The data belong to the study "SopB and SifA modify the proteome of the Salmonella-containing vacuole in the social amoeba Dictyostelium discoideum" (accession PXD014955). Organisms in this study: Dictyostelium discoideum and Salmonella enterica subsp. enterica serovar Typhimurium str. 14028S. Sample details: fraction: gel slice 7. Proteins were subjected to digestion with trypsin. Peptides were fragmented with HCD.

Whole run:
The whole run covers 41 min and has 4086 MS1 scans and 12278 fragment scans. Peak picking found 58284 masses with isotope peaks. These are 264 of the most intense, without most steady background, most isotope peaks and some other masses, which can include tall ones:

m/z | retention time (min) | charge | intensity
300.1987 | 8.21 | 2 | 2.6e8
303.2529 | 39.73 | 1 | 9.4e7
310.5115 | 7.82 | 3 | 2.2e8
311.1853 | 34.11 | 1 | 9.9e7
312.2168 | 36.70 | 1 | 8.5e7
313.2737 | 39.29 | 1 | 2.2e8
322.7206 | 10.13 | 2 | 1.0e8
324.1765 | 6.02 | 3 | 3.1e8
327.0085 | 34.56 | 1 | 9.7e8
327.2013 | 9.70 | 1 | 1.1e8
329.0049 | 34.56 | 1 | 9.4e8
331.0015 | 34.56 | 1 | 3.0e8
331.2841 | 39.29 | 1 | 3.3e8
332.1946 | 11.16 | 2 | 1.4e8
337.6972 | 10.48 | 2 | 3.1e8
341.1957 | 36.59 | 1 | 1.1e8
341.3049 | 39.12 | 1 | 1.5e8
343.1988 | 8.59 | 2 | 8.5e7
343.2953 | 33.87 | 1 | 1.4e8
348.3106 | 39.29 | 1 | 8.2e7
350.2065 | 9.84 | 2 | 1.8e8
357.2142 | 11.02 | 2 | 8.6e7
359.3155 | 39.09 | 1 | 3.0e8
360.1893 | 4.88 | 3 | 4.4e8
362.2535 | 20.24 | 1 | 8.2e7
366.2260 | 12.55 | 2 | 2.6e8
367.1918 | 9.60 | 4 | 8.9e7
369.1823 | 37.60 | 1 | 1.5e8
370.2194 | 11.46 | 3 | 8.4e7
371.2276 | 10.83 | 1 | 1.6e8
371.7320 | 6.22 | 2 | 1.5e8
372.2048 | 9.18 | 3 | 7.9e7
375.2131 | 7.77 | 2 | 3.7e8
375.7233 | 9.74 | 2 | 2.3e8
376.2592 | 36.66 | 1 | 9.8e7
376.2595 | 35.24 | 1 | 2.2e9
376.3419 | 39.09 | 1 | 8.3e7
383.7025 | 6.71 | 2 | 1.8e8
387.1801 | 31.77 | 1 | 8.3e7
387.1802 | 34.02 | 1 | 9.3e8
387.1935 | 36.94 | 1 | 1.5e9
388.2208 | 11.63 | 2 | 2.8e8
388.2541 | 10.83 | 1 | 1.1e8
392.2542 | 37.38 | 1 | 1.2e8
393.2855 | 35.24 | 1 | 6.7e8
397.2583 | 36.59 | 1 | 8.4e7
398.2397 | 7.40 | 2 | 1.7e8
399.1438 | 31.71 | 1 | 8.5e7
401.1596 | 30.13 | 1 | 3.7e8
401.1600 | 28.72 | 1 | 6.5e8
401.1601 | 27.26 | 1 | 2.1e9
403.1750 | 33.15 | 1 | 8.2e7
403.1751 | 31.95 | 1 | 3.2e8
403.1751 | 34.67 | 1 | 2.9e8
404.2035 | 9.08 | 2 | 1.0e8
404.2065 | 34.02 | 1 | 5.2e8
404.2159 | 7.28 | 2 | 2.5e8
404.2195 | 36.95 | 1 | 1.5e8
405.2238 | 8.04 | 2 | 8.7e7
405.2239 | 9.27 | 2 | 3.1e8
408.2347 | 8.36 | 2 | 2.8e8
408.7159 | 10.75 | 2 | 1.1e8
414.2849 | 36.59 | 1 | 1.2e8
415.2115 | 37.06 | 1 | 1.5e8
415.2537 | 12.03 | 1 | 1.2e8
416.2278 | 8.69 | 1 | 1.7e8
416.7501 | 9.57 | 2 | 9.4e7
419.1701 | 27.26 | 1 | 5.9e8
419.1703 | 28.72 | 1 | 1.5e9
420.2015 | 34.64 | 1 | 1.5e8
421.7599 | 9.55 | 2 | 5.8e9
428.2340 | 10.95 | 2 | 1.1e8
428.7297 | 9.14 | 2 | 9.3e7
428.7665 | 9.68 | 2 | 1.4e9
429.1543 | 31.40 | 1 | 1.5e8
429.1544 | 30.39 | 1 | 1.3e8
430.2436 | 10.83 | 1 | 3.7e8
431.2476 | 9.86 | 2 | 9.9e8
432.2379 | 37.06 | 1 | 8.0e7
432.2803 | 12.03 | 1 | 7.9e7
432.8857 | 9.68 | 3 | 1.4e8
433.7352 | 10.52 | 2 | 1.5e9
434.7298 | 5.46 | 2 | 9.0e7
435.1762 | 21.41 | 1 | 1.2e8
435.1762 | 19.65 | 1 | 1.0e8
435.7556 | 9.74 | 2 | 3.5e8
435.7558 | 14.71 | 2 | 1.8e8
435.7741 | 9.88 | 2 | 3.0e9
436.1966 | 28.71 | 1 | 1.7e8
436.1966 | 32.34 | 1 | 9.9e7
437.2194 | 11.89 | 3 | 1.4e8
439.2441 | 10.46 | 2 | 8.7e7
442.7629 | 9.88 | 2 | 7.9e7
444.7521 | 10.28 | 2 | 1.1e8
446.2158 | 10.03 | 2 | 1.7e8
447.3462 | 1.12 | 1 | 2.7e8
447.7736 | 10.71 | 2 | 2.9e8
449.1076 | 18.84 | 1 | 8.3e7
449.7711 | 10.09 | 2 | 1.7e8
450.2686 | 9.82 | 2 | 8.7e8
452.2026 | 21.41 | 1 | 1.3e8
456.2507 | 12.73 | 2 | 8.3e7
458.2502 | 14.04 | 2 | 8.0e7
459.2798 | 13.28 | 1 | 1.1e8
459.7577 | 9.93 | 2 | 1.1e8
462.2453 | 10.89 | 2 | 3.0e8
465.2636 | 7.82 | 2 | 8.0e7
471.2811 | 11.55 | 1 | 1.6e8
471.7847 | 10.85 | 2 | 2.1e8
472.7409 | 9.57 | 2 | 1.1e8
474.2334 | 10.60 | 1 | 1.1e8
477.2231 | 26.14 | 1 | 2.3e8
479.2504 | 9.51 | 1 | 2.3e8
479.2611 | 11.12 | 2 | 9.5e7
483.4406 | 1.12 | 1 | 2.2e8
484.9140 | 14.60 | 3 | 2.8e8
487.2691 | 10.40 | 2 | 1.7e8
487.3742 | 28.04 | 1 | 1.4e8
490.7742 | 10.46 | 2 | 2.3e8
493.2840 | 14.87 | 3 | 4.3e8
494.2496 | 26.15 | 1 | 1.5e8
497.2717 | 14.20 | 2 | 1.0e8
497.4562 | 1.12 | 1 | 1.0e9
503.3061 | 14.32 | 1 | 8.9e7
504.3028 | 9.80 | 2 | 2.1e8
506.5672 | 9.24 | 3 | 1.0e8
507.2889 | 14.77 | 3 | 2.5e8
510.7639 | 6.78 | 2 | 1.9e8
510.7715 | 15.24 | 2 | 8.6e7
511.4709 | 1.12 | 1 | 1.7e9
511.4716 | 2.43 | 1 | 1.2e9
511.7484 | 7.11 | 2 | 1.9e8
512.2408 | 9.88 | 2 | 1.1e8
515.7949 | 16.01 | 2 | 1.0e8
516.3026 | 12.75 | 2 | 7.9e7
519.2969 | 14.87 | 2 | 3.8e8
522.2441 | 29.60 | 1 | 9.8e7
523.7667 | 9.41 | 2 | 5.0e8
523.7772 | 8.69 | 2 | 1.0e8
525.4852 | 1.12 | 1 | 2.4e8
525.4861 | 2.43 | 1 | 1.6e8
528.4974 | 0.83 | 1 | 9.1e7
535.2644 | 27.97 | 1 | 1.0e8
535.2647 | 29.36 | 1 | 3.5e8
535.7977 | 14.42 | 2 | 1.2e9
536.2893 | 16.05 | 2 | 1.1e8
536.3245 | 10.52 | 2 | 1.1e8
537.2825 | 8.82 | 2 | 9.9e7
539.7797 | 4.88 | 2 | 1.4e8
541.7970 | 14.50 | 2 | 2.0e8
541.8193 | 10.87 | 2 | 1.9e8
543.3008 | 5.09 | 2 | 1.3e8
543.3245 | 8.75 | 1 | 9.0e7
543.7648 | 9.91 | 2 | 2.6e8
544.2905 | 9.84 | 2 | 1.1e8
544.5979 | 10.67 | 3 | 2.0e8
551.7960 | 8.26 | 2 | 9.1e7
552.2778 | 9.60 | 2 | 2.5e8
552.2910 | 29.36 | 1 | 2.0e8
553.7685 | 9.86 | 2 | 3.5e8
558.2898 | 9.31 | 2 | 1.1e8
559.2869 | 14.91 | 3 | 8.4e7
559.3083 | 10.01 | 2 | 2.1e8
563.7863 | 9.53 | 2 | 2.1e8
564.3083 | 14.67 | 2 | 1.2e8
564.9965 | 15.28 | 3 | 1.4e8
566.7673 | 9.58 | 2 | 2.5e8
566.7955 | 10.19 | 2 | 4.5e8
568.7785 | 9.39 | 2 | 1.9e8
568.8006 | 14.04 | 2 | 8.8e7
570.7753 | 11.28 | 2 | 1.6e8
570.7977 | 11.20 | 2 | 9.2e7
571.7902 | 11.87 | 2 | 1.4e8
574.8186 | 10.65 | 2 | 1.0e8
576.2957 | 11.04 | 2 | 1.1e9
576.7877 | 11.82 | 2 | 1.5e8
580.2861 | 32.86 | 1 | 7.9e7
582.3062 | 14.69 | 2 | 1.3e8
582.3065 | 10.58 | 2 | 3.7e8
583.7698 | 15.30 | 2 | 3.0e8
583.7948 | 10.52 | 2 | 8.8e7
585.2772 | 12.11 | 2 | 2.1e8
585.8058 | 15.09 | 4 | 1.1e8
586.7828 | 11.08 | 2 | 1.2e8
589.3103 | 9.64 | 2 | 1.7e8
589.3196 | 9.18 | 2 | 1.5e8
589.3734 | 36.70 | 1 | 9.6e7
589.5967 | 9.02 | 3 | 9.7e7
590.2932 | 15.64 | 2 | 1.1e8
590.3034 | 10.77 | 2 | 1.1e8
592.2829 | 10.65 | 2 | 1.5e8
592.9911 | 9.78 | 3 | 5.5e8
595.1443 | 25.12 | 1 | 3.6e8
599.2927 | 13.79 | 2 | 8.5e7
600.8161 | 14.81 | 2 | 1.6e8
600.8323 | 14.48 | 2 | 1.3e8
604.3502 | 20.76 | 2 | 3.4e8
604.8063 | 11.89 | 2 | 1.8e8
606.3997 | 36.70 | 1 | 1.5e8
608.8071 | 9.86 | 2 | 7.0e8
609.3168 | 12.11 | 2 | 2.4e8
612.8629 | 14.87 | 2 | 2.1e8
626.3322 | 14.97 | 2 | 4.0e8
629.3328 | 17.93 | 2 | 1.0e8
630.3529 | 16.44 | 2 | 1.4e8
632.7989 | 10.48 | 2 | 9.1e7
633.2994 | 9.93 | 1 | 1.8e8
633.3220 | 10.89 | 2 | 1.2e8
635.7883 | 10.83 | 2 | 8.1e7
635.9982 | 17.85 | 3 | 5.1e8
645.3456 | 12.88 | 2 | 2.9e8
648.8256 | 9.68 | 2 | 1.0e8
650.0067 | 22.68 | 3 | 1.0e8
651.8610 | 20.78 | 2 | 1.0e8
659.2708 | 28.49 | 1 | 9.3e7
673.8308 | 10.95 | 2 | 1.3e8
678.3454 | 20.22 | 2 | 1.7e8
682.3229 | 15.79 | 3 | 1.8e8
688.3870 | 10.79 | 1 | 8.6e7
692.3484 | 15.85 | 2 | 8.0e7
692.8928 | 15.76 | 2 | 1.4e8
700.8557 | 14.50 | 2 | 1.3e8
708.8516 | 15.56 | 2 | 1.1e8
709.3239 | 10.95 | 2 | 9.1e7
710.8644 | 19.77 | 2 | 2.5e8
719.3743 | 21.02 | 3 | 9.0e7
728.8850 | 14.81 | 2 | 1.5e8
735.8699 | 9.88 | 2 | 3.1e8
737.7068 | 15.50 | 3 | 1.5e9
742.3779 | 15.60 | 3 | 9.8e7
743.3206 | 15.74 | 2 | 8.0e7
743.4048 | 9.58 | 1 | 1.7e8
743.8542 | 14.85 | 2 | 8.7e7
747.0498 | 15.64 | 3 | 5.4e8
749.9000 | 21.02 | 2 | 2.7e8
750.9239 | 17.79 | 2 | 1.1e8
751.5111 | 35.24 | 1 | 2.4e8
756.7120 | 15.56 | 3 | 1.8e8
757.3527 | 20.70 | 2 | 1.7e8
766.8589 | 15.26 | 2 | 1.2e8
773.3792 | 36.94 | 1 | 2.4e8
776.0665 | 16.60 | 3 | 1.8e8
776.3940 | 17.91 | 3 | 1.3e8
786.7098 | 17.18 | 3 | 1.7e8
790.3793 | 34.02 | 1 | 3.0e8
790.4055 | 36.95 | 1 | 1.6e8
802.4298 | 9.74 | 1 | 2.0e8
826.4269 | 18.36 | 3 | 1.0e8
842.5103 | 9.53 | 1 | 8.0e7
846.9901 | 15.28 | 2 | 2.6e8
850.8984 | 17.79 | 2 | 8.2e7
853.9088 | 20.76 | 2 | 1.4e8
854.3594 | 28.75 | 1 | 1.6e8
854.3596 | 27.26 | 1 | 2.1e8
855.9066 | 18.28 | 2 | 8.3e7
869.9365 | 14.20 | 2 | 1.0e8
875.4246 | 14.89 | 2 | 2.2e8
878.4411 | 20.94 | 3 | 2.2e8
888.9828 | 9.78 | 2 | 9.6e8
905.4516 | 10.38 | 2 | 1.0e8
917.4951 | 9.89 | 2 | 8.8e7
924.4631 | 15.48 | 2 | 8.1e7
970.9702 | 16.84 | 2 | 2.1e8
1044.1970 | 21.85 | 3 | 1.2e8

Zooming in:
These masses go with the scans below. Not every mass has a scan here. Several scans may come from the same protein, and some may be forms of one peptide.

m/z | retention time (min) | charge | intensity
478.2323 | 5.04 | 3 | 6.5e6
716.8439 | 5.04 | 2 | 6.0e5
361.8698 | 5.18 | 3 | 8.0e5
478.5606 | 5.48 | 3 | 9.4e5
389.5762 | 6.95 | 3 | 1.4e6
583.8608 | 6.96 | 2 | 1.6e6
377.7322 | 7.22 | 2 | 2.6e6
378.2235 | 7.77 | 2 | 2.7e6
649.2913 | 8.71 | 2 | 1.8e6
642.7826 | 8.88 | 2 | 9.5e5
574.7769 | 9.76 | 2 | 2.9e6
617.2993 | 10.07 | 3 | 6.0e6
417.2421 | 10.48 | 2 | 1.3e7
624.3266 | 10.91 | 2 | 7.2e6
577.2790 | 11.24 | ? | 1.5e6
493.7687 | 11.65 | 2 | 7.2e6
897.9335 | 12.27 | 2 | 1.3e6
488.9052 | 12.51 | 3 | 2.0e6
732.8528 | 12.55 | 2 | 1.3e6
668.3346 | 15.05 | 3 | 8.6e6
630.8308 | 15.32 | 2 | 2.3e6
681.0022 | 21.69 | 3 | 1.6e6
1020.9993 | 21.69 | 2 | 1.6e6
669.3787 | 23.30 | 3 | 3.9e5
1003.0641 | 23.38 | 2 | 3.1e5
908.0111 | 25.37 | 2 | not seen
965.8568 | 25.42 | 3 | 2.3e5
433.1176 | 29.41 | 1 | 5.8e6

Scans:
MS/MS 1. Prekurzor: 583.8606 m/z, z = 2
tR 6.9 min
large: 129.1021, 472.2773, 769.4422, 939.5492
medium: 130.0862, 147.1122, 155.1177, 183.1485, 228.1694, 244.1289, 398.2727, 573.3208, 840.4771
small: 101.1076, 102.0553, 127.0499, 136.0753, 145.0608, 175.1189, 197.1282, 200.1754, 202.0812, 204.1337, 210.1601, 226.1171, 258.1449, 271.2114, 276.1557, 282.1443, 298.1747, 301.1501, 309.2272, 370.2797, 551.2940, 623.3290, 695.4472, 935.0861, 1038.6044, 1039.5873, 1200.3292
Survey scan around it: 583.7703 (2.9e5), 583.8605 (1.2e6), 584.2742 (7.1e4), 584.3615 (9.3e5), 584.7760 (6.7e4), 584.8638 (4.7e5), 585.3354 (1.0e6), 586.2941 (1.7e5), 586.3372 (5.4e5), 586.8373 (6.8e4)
First choice: KVVAPVTPVEK (confidence 0.99)
Protein: Large ribosomal subunit protein eL6 (rpl6, Q54D63)
Ions assigned: a1 (101.1076), imm(E) (102.0553), y1-H2O (129.1021), y1-NH3 (130.0862), y1 (147.1122), internal-PV (197.1282), a2 (200.1754), b2-H2O (210.1601), b2 (228.1694), y2-H2O (258.1449), y2 (276.1557), internal-PVT (298.1747), b3-H2O (309.2272), a4 (370.2797), b4 (398.2727), y4 (472.2773), y5 (573.3208), b7 (695.4472), y7 (769.4422), y8 (840.4771), y9 (939.5492), y10 (1038.6044)

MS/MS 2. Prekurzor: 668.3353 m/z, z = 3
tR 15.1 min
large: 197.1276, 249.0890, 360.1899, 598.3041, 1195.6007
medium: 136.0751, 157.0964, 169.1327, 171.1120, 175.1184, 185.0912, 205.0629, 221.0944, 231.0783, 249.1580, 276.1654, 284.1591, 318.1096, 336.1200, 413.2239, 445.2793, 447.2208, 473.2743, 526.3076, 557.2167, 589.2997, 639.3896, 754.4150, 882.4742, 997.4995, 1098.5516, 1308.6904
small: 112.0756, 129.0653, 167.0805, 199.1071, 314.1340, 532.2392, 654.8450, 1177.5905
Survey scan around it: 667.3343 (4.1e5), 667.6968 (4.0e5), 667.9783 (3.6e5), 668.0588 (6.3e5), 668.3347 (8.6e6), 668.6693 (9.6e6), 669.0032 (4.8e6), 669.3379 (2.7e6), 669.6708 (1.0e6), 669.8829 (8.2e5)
First choice: M(ox)TSPVYIPTDQDILHTR (confidence 0.99)
Protein: Guanine nucleotide-binding protein alpha-2 subunit (gpaB, P16051)
Ions assigned: imm(Y) (136.0751), internal-PV-CO (169.1327), internal-PT-CO (171.1120), y1 (175.1184), b2-CH4SO (185.0912), internal-PV (197.1276), internal-PT (199.1071), a2 (221.0944), b2-H2O (231.0783), b2 (249.0890), y2 (276.1654), internal-SPV (284.1591), internal-PTD (314.1340), b3-H2O (318.1096), b3 (336.1200), internal-PVY (360.1899), y3 (413.2239), internal-SPVY (447.2208), internal-PVYI (473.2743), y4 (526.3076), b5 (532.2392), internal-PTDQD (557.2167), y10-H2O++ (589.2997), y10++ (598.3041), y5 (639.3896), y11++ (654.8450), y6 (754.4150), y7 (882.4742), y8 (997.4995), y9 (1098.5516), y10-H2O (1177.5905), y10 (1195.6007), y11 (1308.6904)

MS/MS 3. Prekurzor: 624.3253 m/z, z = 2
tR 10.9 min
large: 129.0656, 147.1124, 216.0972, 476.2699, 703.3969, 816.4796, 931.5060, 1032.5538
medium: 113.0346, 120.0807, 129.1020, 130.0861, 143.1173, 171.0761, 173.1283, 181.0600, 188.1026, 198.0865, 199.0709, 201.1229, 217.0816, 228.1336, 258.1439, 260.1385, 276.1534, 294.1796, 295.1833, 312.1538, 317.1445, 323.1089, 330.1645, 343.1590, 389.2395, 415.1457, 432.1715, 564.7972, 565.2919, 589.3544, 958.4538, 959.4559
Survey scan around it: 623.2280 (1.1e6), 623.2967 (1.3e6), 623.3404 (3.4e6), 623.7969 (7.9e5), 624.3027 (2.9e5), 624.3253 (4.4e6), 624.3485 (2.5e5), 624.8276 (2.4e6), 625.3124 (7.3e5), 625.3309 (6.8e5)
First choice: TNTDINLSIEK (confidence 0.99)
Protein: Guanine nucleotide-binding protein alpha-2 subunit (gpaB, P16051)
Ions assigned: y1-H2O (129.1020), y1-NH3 (130.0861), y1 (147.1124), internal-LS-CO (173.1283), a2 (188.1026), b2-H2O (198.0865), b2-NH3 (199.0709), internal-LS (201.1229), b2 (216.0972), internal-TD (217.0816), internal-IN (228.1336), y2-H2O (258.1439), y2 (276.1534), y5++ (295.1833), internal-TDI-H2O (312.1538), b3 (317.1445), internal-TDI (330.1645), internal-DIN (343.1590), y3 (389.2395), b4-NH3 (415.1457), b4 (432.1715), y4 (476.2699), y10-H2O++ (564.7972), y10-NH3++ (565.2919), y5 (589.3544), y6 (703.3969), y7 (816.4796), y8 (931.5060), y9 (1032.5538)

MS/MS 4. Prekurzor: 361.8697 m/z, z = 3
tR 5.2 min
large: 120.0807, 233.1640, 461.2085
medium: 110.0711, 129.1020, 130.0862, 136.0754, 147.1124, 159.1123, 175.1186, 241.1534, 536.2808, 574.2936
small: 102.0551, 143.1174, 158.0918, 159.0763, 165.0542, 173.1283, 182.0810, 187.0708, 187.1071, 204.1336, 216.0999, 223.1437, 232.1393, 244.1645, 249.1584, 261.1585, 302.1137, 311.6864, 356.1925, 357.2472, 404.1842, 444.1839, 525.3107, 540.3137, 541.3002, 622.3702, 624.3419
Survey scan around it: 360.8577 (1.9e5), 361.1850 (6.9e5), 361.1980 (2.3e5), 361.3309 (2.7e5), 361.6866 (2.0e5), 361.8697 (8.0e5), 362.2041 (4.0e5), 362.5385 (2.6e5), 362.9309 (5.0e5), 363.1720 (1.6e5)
First choice: KGEFPHQLK (confidence 0.90)
Protein: Large ribosomal subunit protein eL6 (rpl6, Q54D63)
Ions assigned: imm(E) (102.0551), imm(H) (110.0711), imm(F) (120.0807), y1-H2O (129.1020), y1-NH3 (130.0862), y1 (147.1124), y5++ (311.6864), prec-NH3+++ (356.1925), y4 (525.3107), y5 (622.3702)

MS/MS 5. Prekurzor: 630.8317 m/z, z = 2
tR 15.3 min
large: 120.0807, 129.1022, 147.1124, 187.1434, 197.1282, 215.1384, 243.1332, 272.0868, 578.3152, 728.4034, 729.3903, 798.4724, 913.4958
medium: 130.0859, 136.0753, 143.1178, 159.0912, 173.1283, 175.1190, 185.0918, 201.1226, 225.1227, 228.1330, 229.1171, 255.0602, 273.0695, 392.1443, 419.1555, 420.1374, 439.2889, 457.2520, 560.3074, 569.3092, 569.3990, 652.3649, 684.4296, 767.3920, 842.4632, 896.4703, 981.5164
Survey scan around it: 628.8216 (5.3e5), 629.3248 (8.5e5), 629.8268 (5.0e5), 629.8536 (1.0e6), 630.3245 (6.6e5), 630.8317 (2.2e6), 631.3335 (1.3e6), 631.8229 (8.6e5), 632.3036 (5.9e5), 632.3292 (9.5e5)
First choice: no confident match

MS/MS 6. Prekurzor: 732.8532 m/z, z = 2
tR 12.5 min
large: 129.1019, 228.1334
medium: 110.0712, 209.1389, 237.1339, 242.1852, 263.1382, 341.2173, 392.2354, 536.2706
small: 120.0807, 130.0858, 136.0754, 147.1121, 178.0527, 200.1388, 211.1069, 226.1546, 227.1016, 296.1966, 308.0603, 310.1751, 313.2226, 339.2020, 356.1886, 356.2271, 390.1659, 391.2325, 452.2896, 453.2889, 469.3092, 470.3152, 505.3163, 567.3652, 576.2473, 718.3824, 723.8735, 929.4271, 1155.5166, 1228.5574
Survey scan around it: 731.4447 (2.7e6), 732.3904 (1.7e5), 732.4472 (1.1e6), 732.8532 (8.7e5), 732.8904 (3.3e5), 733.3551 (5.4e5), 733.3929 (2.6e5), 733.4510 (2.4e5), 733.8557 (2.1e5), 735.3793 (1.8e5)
First choice: HVDLSETFPEYK (confidence 0.90)
Protein: Guanine nucleotide-binding protein alpha-2 subunit (gpaB, P16051)
Ions assigned: imm(H) (110.0712), imm(F) (120.0807), y1-H2O (129.1019), y1-NH3 (130.0858), imm(Y) (136.0754), y1 (147.1121), a2 (209.1389), b2 (237.1339), y2 (310.1751), internal-PEY (390.1659), y4 (536.2706), b8 (929.4271), b10 (1155.5166), y10 (1228.5574)

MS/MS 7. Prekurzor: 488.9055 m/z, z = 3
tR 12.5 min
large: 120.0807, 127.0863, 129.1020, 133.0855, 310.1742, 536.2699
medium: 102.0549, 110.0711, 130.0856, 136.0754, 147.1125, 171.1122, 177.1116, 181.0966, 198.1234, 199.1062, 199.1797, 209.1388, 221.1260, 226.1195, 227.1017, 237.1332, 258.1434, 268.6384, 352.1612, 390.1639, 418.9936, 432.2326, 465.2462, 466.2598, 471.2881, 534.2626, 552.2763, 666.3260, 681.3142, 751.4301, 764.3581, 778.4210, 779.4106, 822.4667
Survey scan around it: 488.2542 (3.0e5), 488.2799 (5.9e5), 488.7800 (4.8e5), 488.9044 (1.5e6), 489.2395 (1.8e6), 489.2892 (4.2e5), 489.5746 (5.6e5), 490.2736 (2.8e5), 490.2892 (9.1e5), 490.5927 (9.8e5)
The same neutral mass as scan 6, in a different charge state and at about the same time. Recurring here: scan 6's b2, y1, y2 and y4.
First choice: HVDLSETFPEYK (confidence 0.99)
Protein: Guanine nucleotide-binding protein alpha-2 subunit (gpaB, P16051)
Ions assigned: imm(E) (102.0549), imm(H) (110.0711), imm(F) (120.0807), y1-H2O (129.1020), y1-NH3 (130.0856), imm(Y) (136.0754), y1 (147.1125), internal-PE-CO (199.1062), a2 (209.1388), internal-PE (227.1017), b2 (237.1332), y4++ (268.6384), y2 (310.1742), b3 (352.1612), internal-PEY (390.1639), b4 (465.2462), b5-H2O (534.2626), y4 (536.2699), b5 (552.2763), b6 (681.3142), b7-H2O (764.3581)

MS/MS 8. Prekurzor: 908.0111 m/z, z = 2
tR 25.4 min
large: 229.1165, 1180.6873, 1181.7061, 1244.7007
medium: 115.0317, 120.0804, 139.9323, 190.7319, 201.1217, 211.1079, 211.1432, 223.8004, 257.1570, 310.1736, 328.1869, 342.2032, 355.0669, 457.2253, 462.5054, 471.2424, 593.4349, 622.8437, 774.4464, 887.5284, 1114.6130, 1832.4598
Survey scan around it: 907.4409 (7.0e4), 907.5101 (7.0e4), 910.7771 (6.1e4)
First choice: EVVELPLM(ox)IPELFIR selected as M+1 (confidence 0.90)
Protein: 26S proteasome regulatory subunit 10B (psmC6, Q54PJ1)
Ions assigned: imm(F) (120.0804), a2 (201.1217), b2-H2O (211.1079), internal-LP (211.1432), b2 (229.1165), b3-H2O (310.1736), b3 (328.1869), internal-VEL (342.2032), b4 (457.2253), y6 (774.4464), y7 (887.5284), y10 (1244.7007)

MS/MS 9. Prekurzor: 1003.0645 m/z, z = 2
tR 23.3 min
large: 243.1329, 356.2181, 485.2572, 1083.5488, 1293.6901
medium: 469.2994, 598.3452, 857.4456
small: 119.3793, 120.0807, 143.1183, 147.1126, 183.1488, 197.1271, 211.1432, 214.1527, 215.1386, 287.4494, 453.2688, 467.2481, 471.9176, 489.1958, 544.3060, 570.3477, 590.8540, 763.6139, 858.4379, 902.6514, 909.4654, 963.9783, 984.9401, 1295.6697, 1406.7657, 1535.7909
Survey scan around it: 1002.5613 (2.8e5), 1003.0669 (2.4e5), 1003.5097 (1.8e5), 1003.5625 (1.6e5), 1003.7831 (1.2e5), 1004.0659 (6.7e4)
First choice: IEIIELPIPEPTQGWIR selected as M+1 (confidence 0.90)
Protein: Zinc-containing alcohol dehydrogenase (DDB_G0272628, Q556G1)
Ions assigned: internal-LP-CO (183.1488), internal-LP (211.1432), a2 (215.1386), b2 (243.1329), b3 (356.2181), internal-IELP (453.2688), b4 (469.2994), internal-EIIE (485.2572), a5 (570.3477), b5 (598.3452), y9 (1083.5488), y11 (1293.6901), y12 (1406.7657)

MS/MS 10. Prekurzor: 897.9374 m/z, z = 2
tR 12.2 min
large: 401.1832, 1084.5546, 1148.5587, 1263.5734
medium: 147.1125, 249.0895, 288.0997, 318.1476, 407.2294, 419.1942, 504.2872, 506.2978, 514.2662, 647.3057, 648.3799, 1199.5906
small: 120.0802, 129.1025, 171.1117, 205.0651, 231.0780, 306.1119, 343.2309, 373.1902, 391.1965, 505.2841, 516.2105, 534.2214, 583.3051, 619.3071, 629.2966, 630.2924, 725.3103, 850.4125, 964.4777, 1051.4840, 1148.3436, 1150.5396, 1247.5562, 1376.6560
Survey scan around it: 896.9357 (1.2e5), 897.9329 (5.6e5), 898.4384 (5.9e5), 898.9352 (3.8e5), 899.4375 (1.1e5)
First choice: LGM(ox)TIDPSNSDAAVM(ox)IK (confidence 0.99)
Protein: Guanine nucleotide-binding protein alpha-2 subunit (gpaB, P16051)
Ions assigned: y1-H2O (129.1025), y1 (147.1125), b2 (171.1117), internal-GM(ox) (205.0651), internal-M(ox)T-H2O (231.0780), internal-M(ox)T (249.0895), internal-GM(ox)T-H2O (288.0997), internal-GM(ox)T (306.1119), b3 (318.1476), y3-CH4SO (343.2309), a4 (391.1965), b4-H2O (401.1832), y3 (407.2294), b4 (419.1942), y4 (506.2978), b5-H2O (514.2662), b6-CH4SO (583.3051), a6 (619.3071), b6-H2O (629.2966), b6 (647.3057), y6 (648.3799), y9 (964.4777), y11-CH4SO (1084.5546), y11 (1148.5587), y12-CH4SO (1199.5906), y12 (1263.5734), y13 (1376.6560)

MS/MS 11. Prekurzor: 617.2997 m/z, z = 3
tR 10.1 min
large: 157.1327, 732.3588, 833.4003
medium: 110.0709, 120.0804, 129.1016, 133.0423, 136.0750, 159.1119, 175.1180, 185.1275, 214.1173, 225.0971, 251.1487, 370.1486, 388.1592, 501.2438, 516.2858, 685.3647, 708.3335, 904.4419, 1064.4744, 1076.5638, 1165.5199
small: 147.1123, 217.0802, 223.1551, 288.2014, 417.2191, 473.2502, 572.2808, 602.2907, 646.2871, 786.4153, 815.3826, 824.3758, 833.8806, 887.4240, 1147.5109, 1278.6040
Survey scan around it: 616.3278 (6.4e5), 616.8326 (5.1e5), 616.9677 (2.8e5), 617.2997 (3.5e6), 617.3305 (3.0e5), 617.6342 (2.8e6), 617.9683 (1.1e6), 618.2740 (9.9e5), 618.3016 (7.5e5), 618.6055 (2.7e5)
First choice: AIYSHITC(cam)ATDTNNIR (confidence 0.99)
Protein: Guanine nucleotide-binding protein alpha-2 subunit (gpaB, P16051)
Ions assigned: imm(H) (110.0709), imm(C(cam)) (133.0423), imm(Y) (136.0750), a2 (157.1327), y1 (175.1180), b2 (185.1275), internal-TD (217.0802), internal-HI-CO (223.1551), internal-SH (225.0971), internal-HI (251.1487), y2 (288.2014), internal-YSH-H2O (370.1486), internal-YSH (388.1592), internal-IYSH (501.2438), y4 (516.2858), b5 (572.2808), b6 (685.3647), y12++ (708.3335), y6 (732.3588), b7 (786.4153), y14-H2O++ (824.3758), y7 (833.4003), y8-NH3 (887.4240), y8 (904.4419), y9 (1064.4744), y10-H2O (1147.5109), y10 (1165.5199), y11 (1278.6040)

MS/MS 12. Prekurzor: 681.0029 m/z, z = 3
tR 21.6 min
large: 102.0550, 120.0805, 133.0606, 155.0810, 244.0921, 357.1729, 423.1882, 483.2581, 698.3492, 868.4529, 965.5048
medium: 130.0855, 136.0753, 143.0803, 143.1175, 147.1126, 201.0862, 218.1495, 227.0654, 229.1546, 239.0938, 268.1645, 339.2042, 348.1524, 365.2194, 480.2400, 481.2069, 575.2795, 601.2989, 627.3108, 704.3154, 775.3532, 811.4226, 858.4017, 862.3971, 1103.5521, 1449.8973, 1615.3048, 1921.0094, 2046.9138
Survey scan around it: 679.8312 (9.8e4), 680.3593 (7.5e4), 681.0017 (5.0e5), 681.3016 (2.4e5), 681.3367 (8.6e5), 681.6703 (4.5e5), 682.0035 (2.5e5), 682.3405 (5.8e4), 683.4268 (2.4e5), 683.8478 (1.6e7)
First choice: DQLFAEATAEPGIAFDFAK (confidence 0.99)
Protein: Cathepsin D (ctsD, O76856)
Ions assigned: imm(E) (102.0550), imm(F) (120.0805), y1-NH3 (130.0855), y1 (147.1126), internal-PG (155.0810), internal-AE (201.0862), y2 (218.1495), b2-NH3 (227.0654), b2 (244.0921), internal-PGI (268.1645), internal-FAE (348.1524), b3 (357.1729), y3 (365.2194), y4 (480.2400), internal-AFDF (481.2069), y9++ (483.2581), b5 (575.2795), internal-PGIAFD (601.2989), y5 (627.3108), y6 (698.3492), b6 (704.3154), b7 (775.3532), y7 (811.4226), b8-H2O (858.4017), y8 (868.4529), y9 (965.5048)

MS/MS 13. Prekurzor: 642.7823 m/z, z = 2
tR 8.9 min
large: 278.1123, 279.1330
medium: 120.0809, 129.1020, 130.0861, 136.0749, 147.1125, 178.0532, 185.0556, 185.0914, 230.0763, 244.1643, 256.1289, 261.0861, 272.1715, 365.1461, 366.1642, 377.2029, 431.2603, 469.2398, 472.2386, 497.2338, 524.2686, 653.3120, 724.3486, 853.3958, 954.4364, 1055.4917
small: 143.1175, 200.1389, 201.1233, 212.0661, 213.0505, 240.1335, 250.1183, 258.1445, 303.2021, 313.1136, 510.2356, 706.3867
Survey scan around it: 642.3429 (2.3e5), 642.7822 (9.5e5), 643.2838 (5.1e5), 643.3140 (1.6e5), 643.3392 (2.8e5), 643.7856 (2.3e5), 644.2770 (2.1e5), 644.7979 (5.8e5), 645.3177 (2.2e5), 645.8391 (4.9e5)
First choice: DNTTEAEFTEK (confidence 0.99)
Protein: Heat shock 70 kDa protein, mitochondrial (mhsp70, Q8I0H7)
Ions assigned: imm(F) (120.0809), y1-H2O (129.1020), y1-NH3 (130.0861), y1 (147.1125), b2-H2O (212.0661), b2-NH3 (213.0505), b2 (230.0763), y2-H2O (258.1445), b3-H2O (313.1136), y3 (377.2029), y4 (524.2686), y5 (653.3120), y6 (724.3486), y7 (853.3958), y8 (954.4364), y9 (1055.4917)

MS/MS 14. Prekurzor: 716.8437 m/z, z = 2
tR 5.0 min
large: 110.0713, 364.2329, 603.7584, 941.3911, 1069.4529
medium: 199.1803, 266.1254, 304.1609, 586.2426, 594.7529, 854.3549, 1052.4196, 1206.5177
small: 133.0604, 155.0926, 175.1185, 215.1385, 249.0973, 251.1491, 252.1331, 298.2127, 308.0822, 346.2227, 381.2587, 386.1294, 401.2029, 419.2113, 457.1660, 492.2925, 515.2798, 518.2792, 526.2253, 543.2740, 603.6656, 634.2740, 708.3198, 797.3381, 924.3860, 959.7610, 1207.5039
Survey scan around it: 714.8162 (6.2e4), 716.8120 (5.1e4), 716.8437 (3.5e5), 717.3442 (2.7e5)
First choice: IIHQSGYSNEER (confidence 0.99)
Protein: Guanine nucleotide-binding protein alpha-2 subunit (gpaB, P16051)
Ions assigned: imm(H) (110.0713), y1 (175.1185), a2 (199.1803), internal-IH (251.1491), internal-HQ (266.1254), y2 (304.1609), b3-H2O (346.2227), b3 (364.2329), b4 (492.2925), y9-H2O++ (526.2253), y10-H2O++ (594.7529), y10++ (603.7584), y5 (634.2740), prec-NH3++ (708.3198), y6 (797.3381), y7 (854.3549), y8 (941.3911), y9-NH3 (1052.4196), y9 (1069.4529), y10 (1206.5177)

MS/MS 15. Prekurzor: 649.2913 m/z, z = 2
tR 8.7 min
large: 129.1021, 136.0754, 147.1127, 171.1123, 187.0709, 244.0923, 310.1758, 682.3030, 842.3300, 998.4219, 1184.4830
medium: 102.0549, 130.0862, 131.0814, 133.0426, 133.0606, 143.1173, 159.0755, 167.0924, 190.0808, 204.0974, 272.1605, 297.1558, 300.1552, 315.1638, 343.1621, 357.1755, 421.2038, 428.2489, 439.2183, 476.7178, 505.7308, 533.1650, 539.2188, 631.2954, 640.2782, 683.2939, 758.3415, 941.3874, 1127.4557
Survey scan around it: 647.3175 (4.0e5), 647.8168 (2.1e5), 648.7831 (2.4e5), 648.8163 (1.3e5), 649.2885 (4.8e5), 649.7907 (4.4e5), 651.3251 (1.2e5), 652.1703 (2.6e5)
First choice: LGEGVC(cam)NEEYK (confidence 0.99)
Protein: Zinc-containing alcohol dehydrogenase (DDB_G0272628, Q556G1)
Ions assigned: imm(E) (102.0549), y1-H2O (129.1021), y1-NH3 (130.0862), imm(C(cam)) (133.0426), imm(Y) (136.0754), a2 (143.1173), y1 (147.1127), internal-GE-CO (159.0755), b2 (171.1123), internal-GE (187.0709), internal-NE (244.0923), a3 (272.1605), b3 (300.1552), y2 (310.1758), internal-GEGV (343.1621), b4 (357.1755), y3-H2O (421.2038), y3 (439.2183), internal-C(cam)NEE (533.1650), prec-H2O++ (640.2782), y5 (682.3030), y6 (842.3300), y8 (998.4219), y9 (1127.4557), y10 (1184.4830)

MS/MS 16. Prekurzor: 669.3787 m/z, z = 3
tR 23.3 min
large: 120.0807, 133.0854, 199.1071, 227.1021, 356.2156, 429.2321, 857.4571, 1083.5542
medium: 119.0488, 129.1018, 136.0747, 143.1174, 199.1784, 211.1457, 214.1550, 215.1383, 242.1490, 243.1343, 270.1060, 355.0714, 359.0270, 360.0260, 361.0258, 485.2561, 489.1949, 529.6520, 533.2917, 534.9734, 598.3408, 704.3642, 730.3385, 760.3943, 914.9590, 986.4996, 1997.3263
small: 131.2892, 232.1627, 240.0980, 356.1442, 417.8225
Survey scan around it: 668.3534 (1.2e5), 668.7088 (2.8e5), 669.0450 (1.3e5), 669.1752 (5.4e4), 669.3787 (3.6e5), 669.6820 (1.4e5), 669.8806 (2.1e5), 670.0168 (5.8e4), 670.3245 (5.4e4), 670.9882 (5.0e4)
First choice: IEIIELPIPEPTQGWIR selected as M+2 (confidence 0.90)
Protein: Zinc-containing alcohol dehydrogenase (DDB_G0272628, Q556G1)
Ions assigned: a2 (215.1383), b2 (243.1343), b3 (356.2156), y7++ (429.2321), internal-EIIE (485.2561), b5 (598.3408), y7 (857.4571), y8 (986.4996), y9 (1083.5542)

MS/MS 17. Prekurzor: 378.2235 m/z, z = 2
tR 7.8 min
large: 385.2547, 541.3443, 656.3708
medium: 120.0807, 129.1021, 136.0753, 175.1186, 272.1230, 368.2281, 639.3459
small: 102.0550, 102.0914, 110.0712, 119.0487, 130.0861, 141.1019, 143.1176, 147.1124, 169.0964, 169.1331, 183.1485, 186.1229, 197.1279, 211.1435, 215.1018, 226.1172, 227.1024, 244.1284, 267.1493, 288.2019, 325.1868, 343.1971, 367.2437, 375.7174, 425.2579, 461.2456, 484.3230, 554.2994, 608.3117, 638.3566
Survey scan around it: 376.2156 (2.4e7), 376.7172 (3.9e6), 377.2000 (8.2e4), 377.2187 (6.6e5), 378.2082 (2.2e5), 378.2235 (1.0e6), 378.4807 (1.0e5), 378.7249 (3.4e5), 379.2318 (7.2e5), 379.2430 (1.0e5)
First choice: VN(deam)GVPLR (confidence 0.99)
Protein: Large ribosomal subunit protein eL6 (rpl6, Q54D63)
Ions assigned: internal-VP-CO (169.1331), y1 (175.1186), internal-PL-CO (183.1485), internal-VP (197.1279), internal-PL (211.1435), b2 (215.1018), a3 (244.1284), b3 (272.1230), y2 (288.2019), y3-H2O (367.2437), y3-NH3 (368.2281), y3 (385.2547), y4 (484.3230), y5 (541.3443), y6-NH3 (639.3459), y6 (656.3708)

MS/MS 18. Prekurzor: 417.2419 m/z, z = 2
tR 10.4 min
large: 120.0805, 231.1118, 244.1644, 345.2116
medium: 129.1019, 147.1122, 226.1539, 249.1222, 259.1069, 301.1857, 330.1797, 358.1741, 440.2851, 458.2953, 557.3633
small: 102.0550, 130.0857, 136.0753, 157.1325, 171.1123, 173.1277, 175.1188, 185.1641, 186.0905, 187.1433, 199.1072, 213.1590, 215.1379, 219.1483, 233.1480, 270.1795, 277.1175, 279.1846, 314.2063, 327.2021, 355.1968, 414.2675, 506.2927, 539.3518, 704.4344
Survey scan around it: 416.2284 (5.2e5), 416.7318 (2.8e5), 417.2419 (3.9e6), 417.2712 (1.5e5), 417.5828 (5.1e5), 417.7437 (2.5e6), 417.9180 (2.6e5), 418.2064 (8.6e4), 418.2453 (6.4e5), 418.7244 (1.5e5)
First choice: EFVLTPK (confidence 0.99)
Protein: Cathepsin D (ctsD, O76856)
Ions assigned: a1 (102.0550), imm(F) (120.0805), y1-H2O (129.1019), y1-NH3 (130.0857), y1 (147.1122), internal-TP-CO (171.1123), internal-VL-CO (185.1641), internal-LT-CO (187.1433), internal-TP (199.1072), internal-VL (213.1590), internal-LT (215.1379), y2-H2O (226.1539), y2 (244.1644), a2 (249.1222), b2-H2O (259.1069), y5-H2O++ (270.1795), b2 (277.1175), y5++ (279.1846), internal-VLT (314.2063), y3-H2O (327.2021), y3 (345.2116), b3-H2O (358.1741), y4-H2O (440.2851), y4 (458.2953), y5-H2O (539.3518), y5 (557.3633), y6 (704.4344)

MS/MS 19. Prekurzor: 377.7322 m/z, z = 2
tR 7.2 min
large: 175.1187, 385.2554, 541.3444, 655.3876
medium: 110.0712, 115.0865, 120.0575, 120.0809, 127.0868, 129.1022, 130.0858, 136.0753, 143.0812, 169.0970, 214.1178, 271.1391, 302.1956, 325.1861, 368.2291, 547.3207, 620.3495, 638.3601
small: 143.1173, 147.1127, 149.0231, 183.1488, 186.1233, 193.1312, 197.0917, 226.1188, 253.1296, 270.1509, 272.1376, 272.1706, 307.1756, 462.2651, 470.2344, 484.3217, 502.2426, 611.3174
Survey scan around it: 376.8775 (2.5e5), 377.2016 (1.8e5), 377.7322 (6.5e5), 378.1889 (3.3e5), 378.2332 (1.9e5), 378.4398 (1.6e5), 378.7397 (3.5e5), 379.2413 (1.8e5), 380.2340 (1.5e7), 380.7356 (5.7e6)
Relative to scan 17, this peptide measures about 0.98 Da lighter. Recurring here: that scan's y1, y3, y4 and y5. Shifted by that mass: that scan's b2 to 214.1178, b3 to 271.1391, y6 to 655.3876.
First choice: VNGVPLR (confidence 0.98)
Protein: Large ribosomal subunit protein eL6 (rpl6, Q54D63)
Ions assigned: y1 (175.1187), a2 (186.1233), b2-NH3 (197.0917), b2 (214.1178), b3-H2O (253.1296), b3 (271.1391), y3-NH3 (368.2291), y3 (385.2554), y4 (484.3217), y5 (541.3444), y6-NH3 (638.3601), y6 (655.3876)

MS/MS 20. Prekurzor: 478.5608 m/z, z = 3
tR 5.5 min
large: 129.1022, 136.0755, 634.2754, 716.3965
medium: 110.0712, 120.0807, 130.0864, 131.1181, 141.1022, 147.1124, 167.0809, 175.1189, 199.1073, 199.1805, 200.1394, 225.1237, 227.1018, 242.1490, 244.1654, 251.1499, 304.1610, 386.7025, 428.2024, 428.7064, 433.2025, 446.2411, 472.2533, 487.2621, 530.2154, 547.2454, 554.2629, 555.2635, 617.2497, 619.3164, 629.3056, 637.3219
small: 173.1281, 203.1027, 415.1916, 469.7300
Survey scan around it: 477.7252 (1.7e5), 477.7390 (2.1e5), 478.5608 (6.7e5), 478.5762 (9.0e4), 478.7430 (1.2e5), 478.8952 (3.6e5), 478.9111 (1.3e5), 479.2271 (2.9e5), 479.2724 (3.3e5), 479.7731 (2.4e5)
Compared with scan 14, the neutral mass is about 0.99 Da heavier. The peaks in common include that scan's y1, y2 and y5.
First choice: IIHQ(deam)SGYSNEER (confidence 0.90)
Protein: Guanine nucleotide-binding protein alpha-2 subunit (gpaB, P16051)
Ions assigned: imm(H) (110.0712), imm(Y) (136.0755), y1 (175.1189), a2 (199.1805), internal-IH (251.1499), y2 (304.1610), y3-H2O (415.1916), y3 (433.2025), y4-NH3 (530.2154), y4 (547.2454), y5-NH3 (617.2497), b6-H2O (619.3164), y5 (634.2754), b6 (637.3219)

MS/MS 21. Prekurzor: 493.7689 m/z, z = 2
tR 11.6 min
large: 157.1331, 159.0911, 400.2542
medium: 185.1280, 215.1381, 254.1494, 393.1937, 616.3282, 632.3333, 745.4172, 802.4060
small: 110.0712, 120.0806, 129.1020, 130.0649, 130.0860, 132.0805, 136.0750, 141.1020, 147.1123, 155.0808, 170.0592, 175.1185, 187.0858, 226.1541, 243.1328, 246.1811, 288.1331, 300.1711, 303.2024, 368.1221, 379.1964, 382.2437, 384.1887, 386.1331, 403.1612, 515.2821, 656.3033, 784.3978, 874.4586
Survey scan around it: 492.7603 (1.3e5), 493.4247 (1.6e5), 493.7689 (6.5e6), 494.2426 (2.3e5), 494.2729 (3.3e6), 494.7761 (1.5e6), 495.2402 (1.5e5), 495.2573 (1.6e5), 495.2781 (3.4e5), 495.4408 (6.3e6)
First choice: ALWTDPGVK (confidence 0.99)
Protein: Guanine nucleotide-binding protein alpha-2 subunit (gpaB, P16051)
Ions assigned: y1-H2O (129.1020), y1-NH3 (130.0860), y1 (147.1123), internal-PG (155.0808), a2 (157.1331), imm(W) (159.0911), b2 (185.1280), y2 (246.1811), internal-PGV (254.1494), internal-WT (288.1331), internal-LW (300.1711), y3 (303.2024), y4-H2O (382.2437), y7-NH3++ (393.1937), y4 (400.2542), internal-WTD (403.1612), y5 (515.2821), y6 (616.3282), y7-H2O (784.3978), y7 (802.4060)

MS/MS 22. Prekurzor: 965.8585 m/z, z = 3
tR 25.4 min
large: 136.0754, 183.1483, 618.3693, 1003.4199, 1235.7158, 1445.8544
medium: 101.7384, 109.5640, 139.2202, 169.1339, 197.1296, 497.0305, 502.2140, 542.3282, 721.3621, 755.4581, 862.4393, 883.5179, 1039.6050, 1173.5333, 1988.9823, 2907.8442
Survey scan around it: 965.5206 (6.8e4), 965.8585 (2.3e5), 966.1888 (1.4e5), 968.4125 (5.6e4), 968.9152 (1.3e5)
First choice: VLGAC(cam)C(cam)ENVIGYIPIPVGVAGPILLDGK selected as M+1 (confidence 0.90)
Protein: 3-hydroxy-3-methylglutaryl-coenzyme A reductase 2 (hmgB, P34136)
Ions assigned: imm(Y) (136.0754), y13++ (618.3693), y7 (755.4581), y9 (883.5179), b9 (1003.4199), y11 (1039.6050), b11 (1173.5333), y13 (1235.7158), y15 (1445.8544)

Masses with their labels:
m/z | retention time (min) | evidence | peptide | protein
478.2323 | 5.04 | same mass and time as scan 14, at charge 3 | IIHQSGYSNEER | gpaB
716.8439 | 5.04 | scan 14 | IIHQSGYSNEER | gpaB
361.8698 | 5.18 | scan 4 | KGEFPHQLK | rpl6
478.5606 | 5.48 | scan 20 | IIHQ(deam)SGYSNEER | gpaB
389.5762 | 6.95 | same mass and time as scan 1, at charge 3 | KVVAPVTPVEK | rpl6
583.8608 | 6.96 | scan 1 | KVVAPVTPVEK | rpl6
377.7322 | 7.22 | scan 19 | VNGVPLR | rpl6
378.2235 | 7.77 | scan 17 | VN(deam)GVPLR | rpl6
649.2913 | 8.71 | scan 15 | LGEGVC(cam)NEEYK | Zinc-containing alcohol dehydrogenase (Q556G1)
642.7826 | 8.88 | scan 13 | DNTTEAEFTEK | mhsp70
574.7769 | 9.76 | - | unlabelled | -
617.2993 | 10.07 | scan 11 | AIYSHITC(cam)ATDTNNIR | gpaB
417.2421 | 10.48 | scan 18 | EFVLTPK | ctsD
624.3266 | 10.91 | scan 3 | TNTDINLSIEK | gpaB
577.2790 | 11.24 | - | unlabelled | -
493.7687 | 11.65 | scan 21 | ALWTDPGVK | gpaB
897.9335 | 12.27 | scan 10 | LGM(ox)TIDPSNSDAAVM(ox)IK | gpaB
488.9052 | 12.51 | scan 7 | HVDLSETFPEYK | gpaB
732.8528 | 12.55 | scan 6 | HVDLSETFPEYK | gpaB
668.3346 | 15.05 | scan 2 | M(ox)TSPVYIPTDQDILHTR | gpaB
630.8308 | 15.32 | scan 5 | unlabelled | -
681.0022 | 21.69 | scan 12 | DQLFAEATAEPGIAFDFAK | ctsD
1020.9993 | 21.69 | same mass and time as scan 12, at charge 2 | DQLFAEATAEPGIAFDFAK | ctsD
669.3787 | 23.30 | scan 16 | IEIIELPIPEPTQGWIR selected as M+2 | Zinc-containing alcohol dehydrogenase (Q556G1)
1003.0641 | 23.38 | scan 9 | IEIIELPIPEPTQGWIR selected as M+1 | Zinc-containing alcohol dehydrogenase (Q556G1)
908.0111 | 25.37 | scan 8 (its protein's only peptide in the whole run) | EVVELPLM(ox)IPELFIR selected as M+1 | psmC6 (rests on one peptide)
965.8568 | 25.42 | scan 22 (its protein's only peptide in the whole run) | VLGAC(cam)C(cam)ENVIGYIPIPVGVAGPILLDGK selected as M+1 | hmgB (rests on one peptide)
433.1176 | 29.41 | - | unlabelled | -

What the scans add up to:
- Scans 1, 4, 17 and 19: 3 peptides of Large ribosomal subunit protein eL6 (rpl6, Q54D63). These scans cover residues 39-49, 128-134 and 227-235 of its 236 residues.
- Scans 2, 3, 6, 7, 10, 11, 14, 20 and 21: 7 peptides of Guanine nucleotide-binding protein alpha-2 subunit (gpaB, P16051). These scans cover residues 13-23, 53-64, 89-105, 132-140, 166-182, 283-294 and 320-335 of its 357 residues.
- Scans 9, 15 and 16: 2 peptides of Zinc-containing alcohol dehydrogenase (DDB_G0272628, Q556G1). These scans cover residues 18-34 and 73-83 of its 340 residues.
- Scans 12 and 18: 2 peptides of Cathepsin D (ctsD, O76856). These scans cover residues 149-167 and 319-325 of its 383 residues.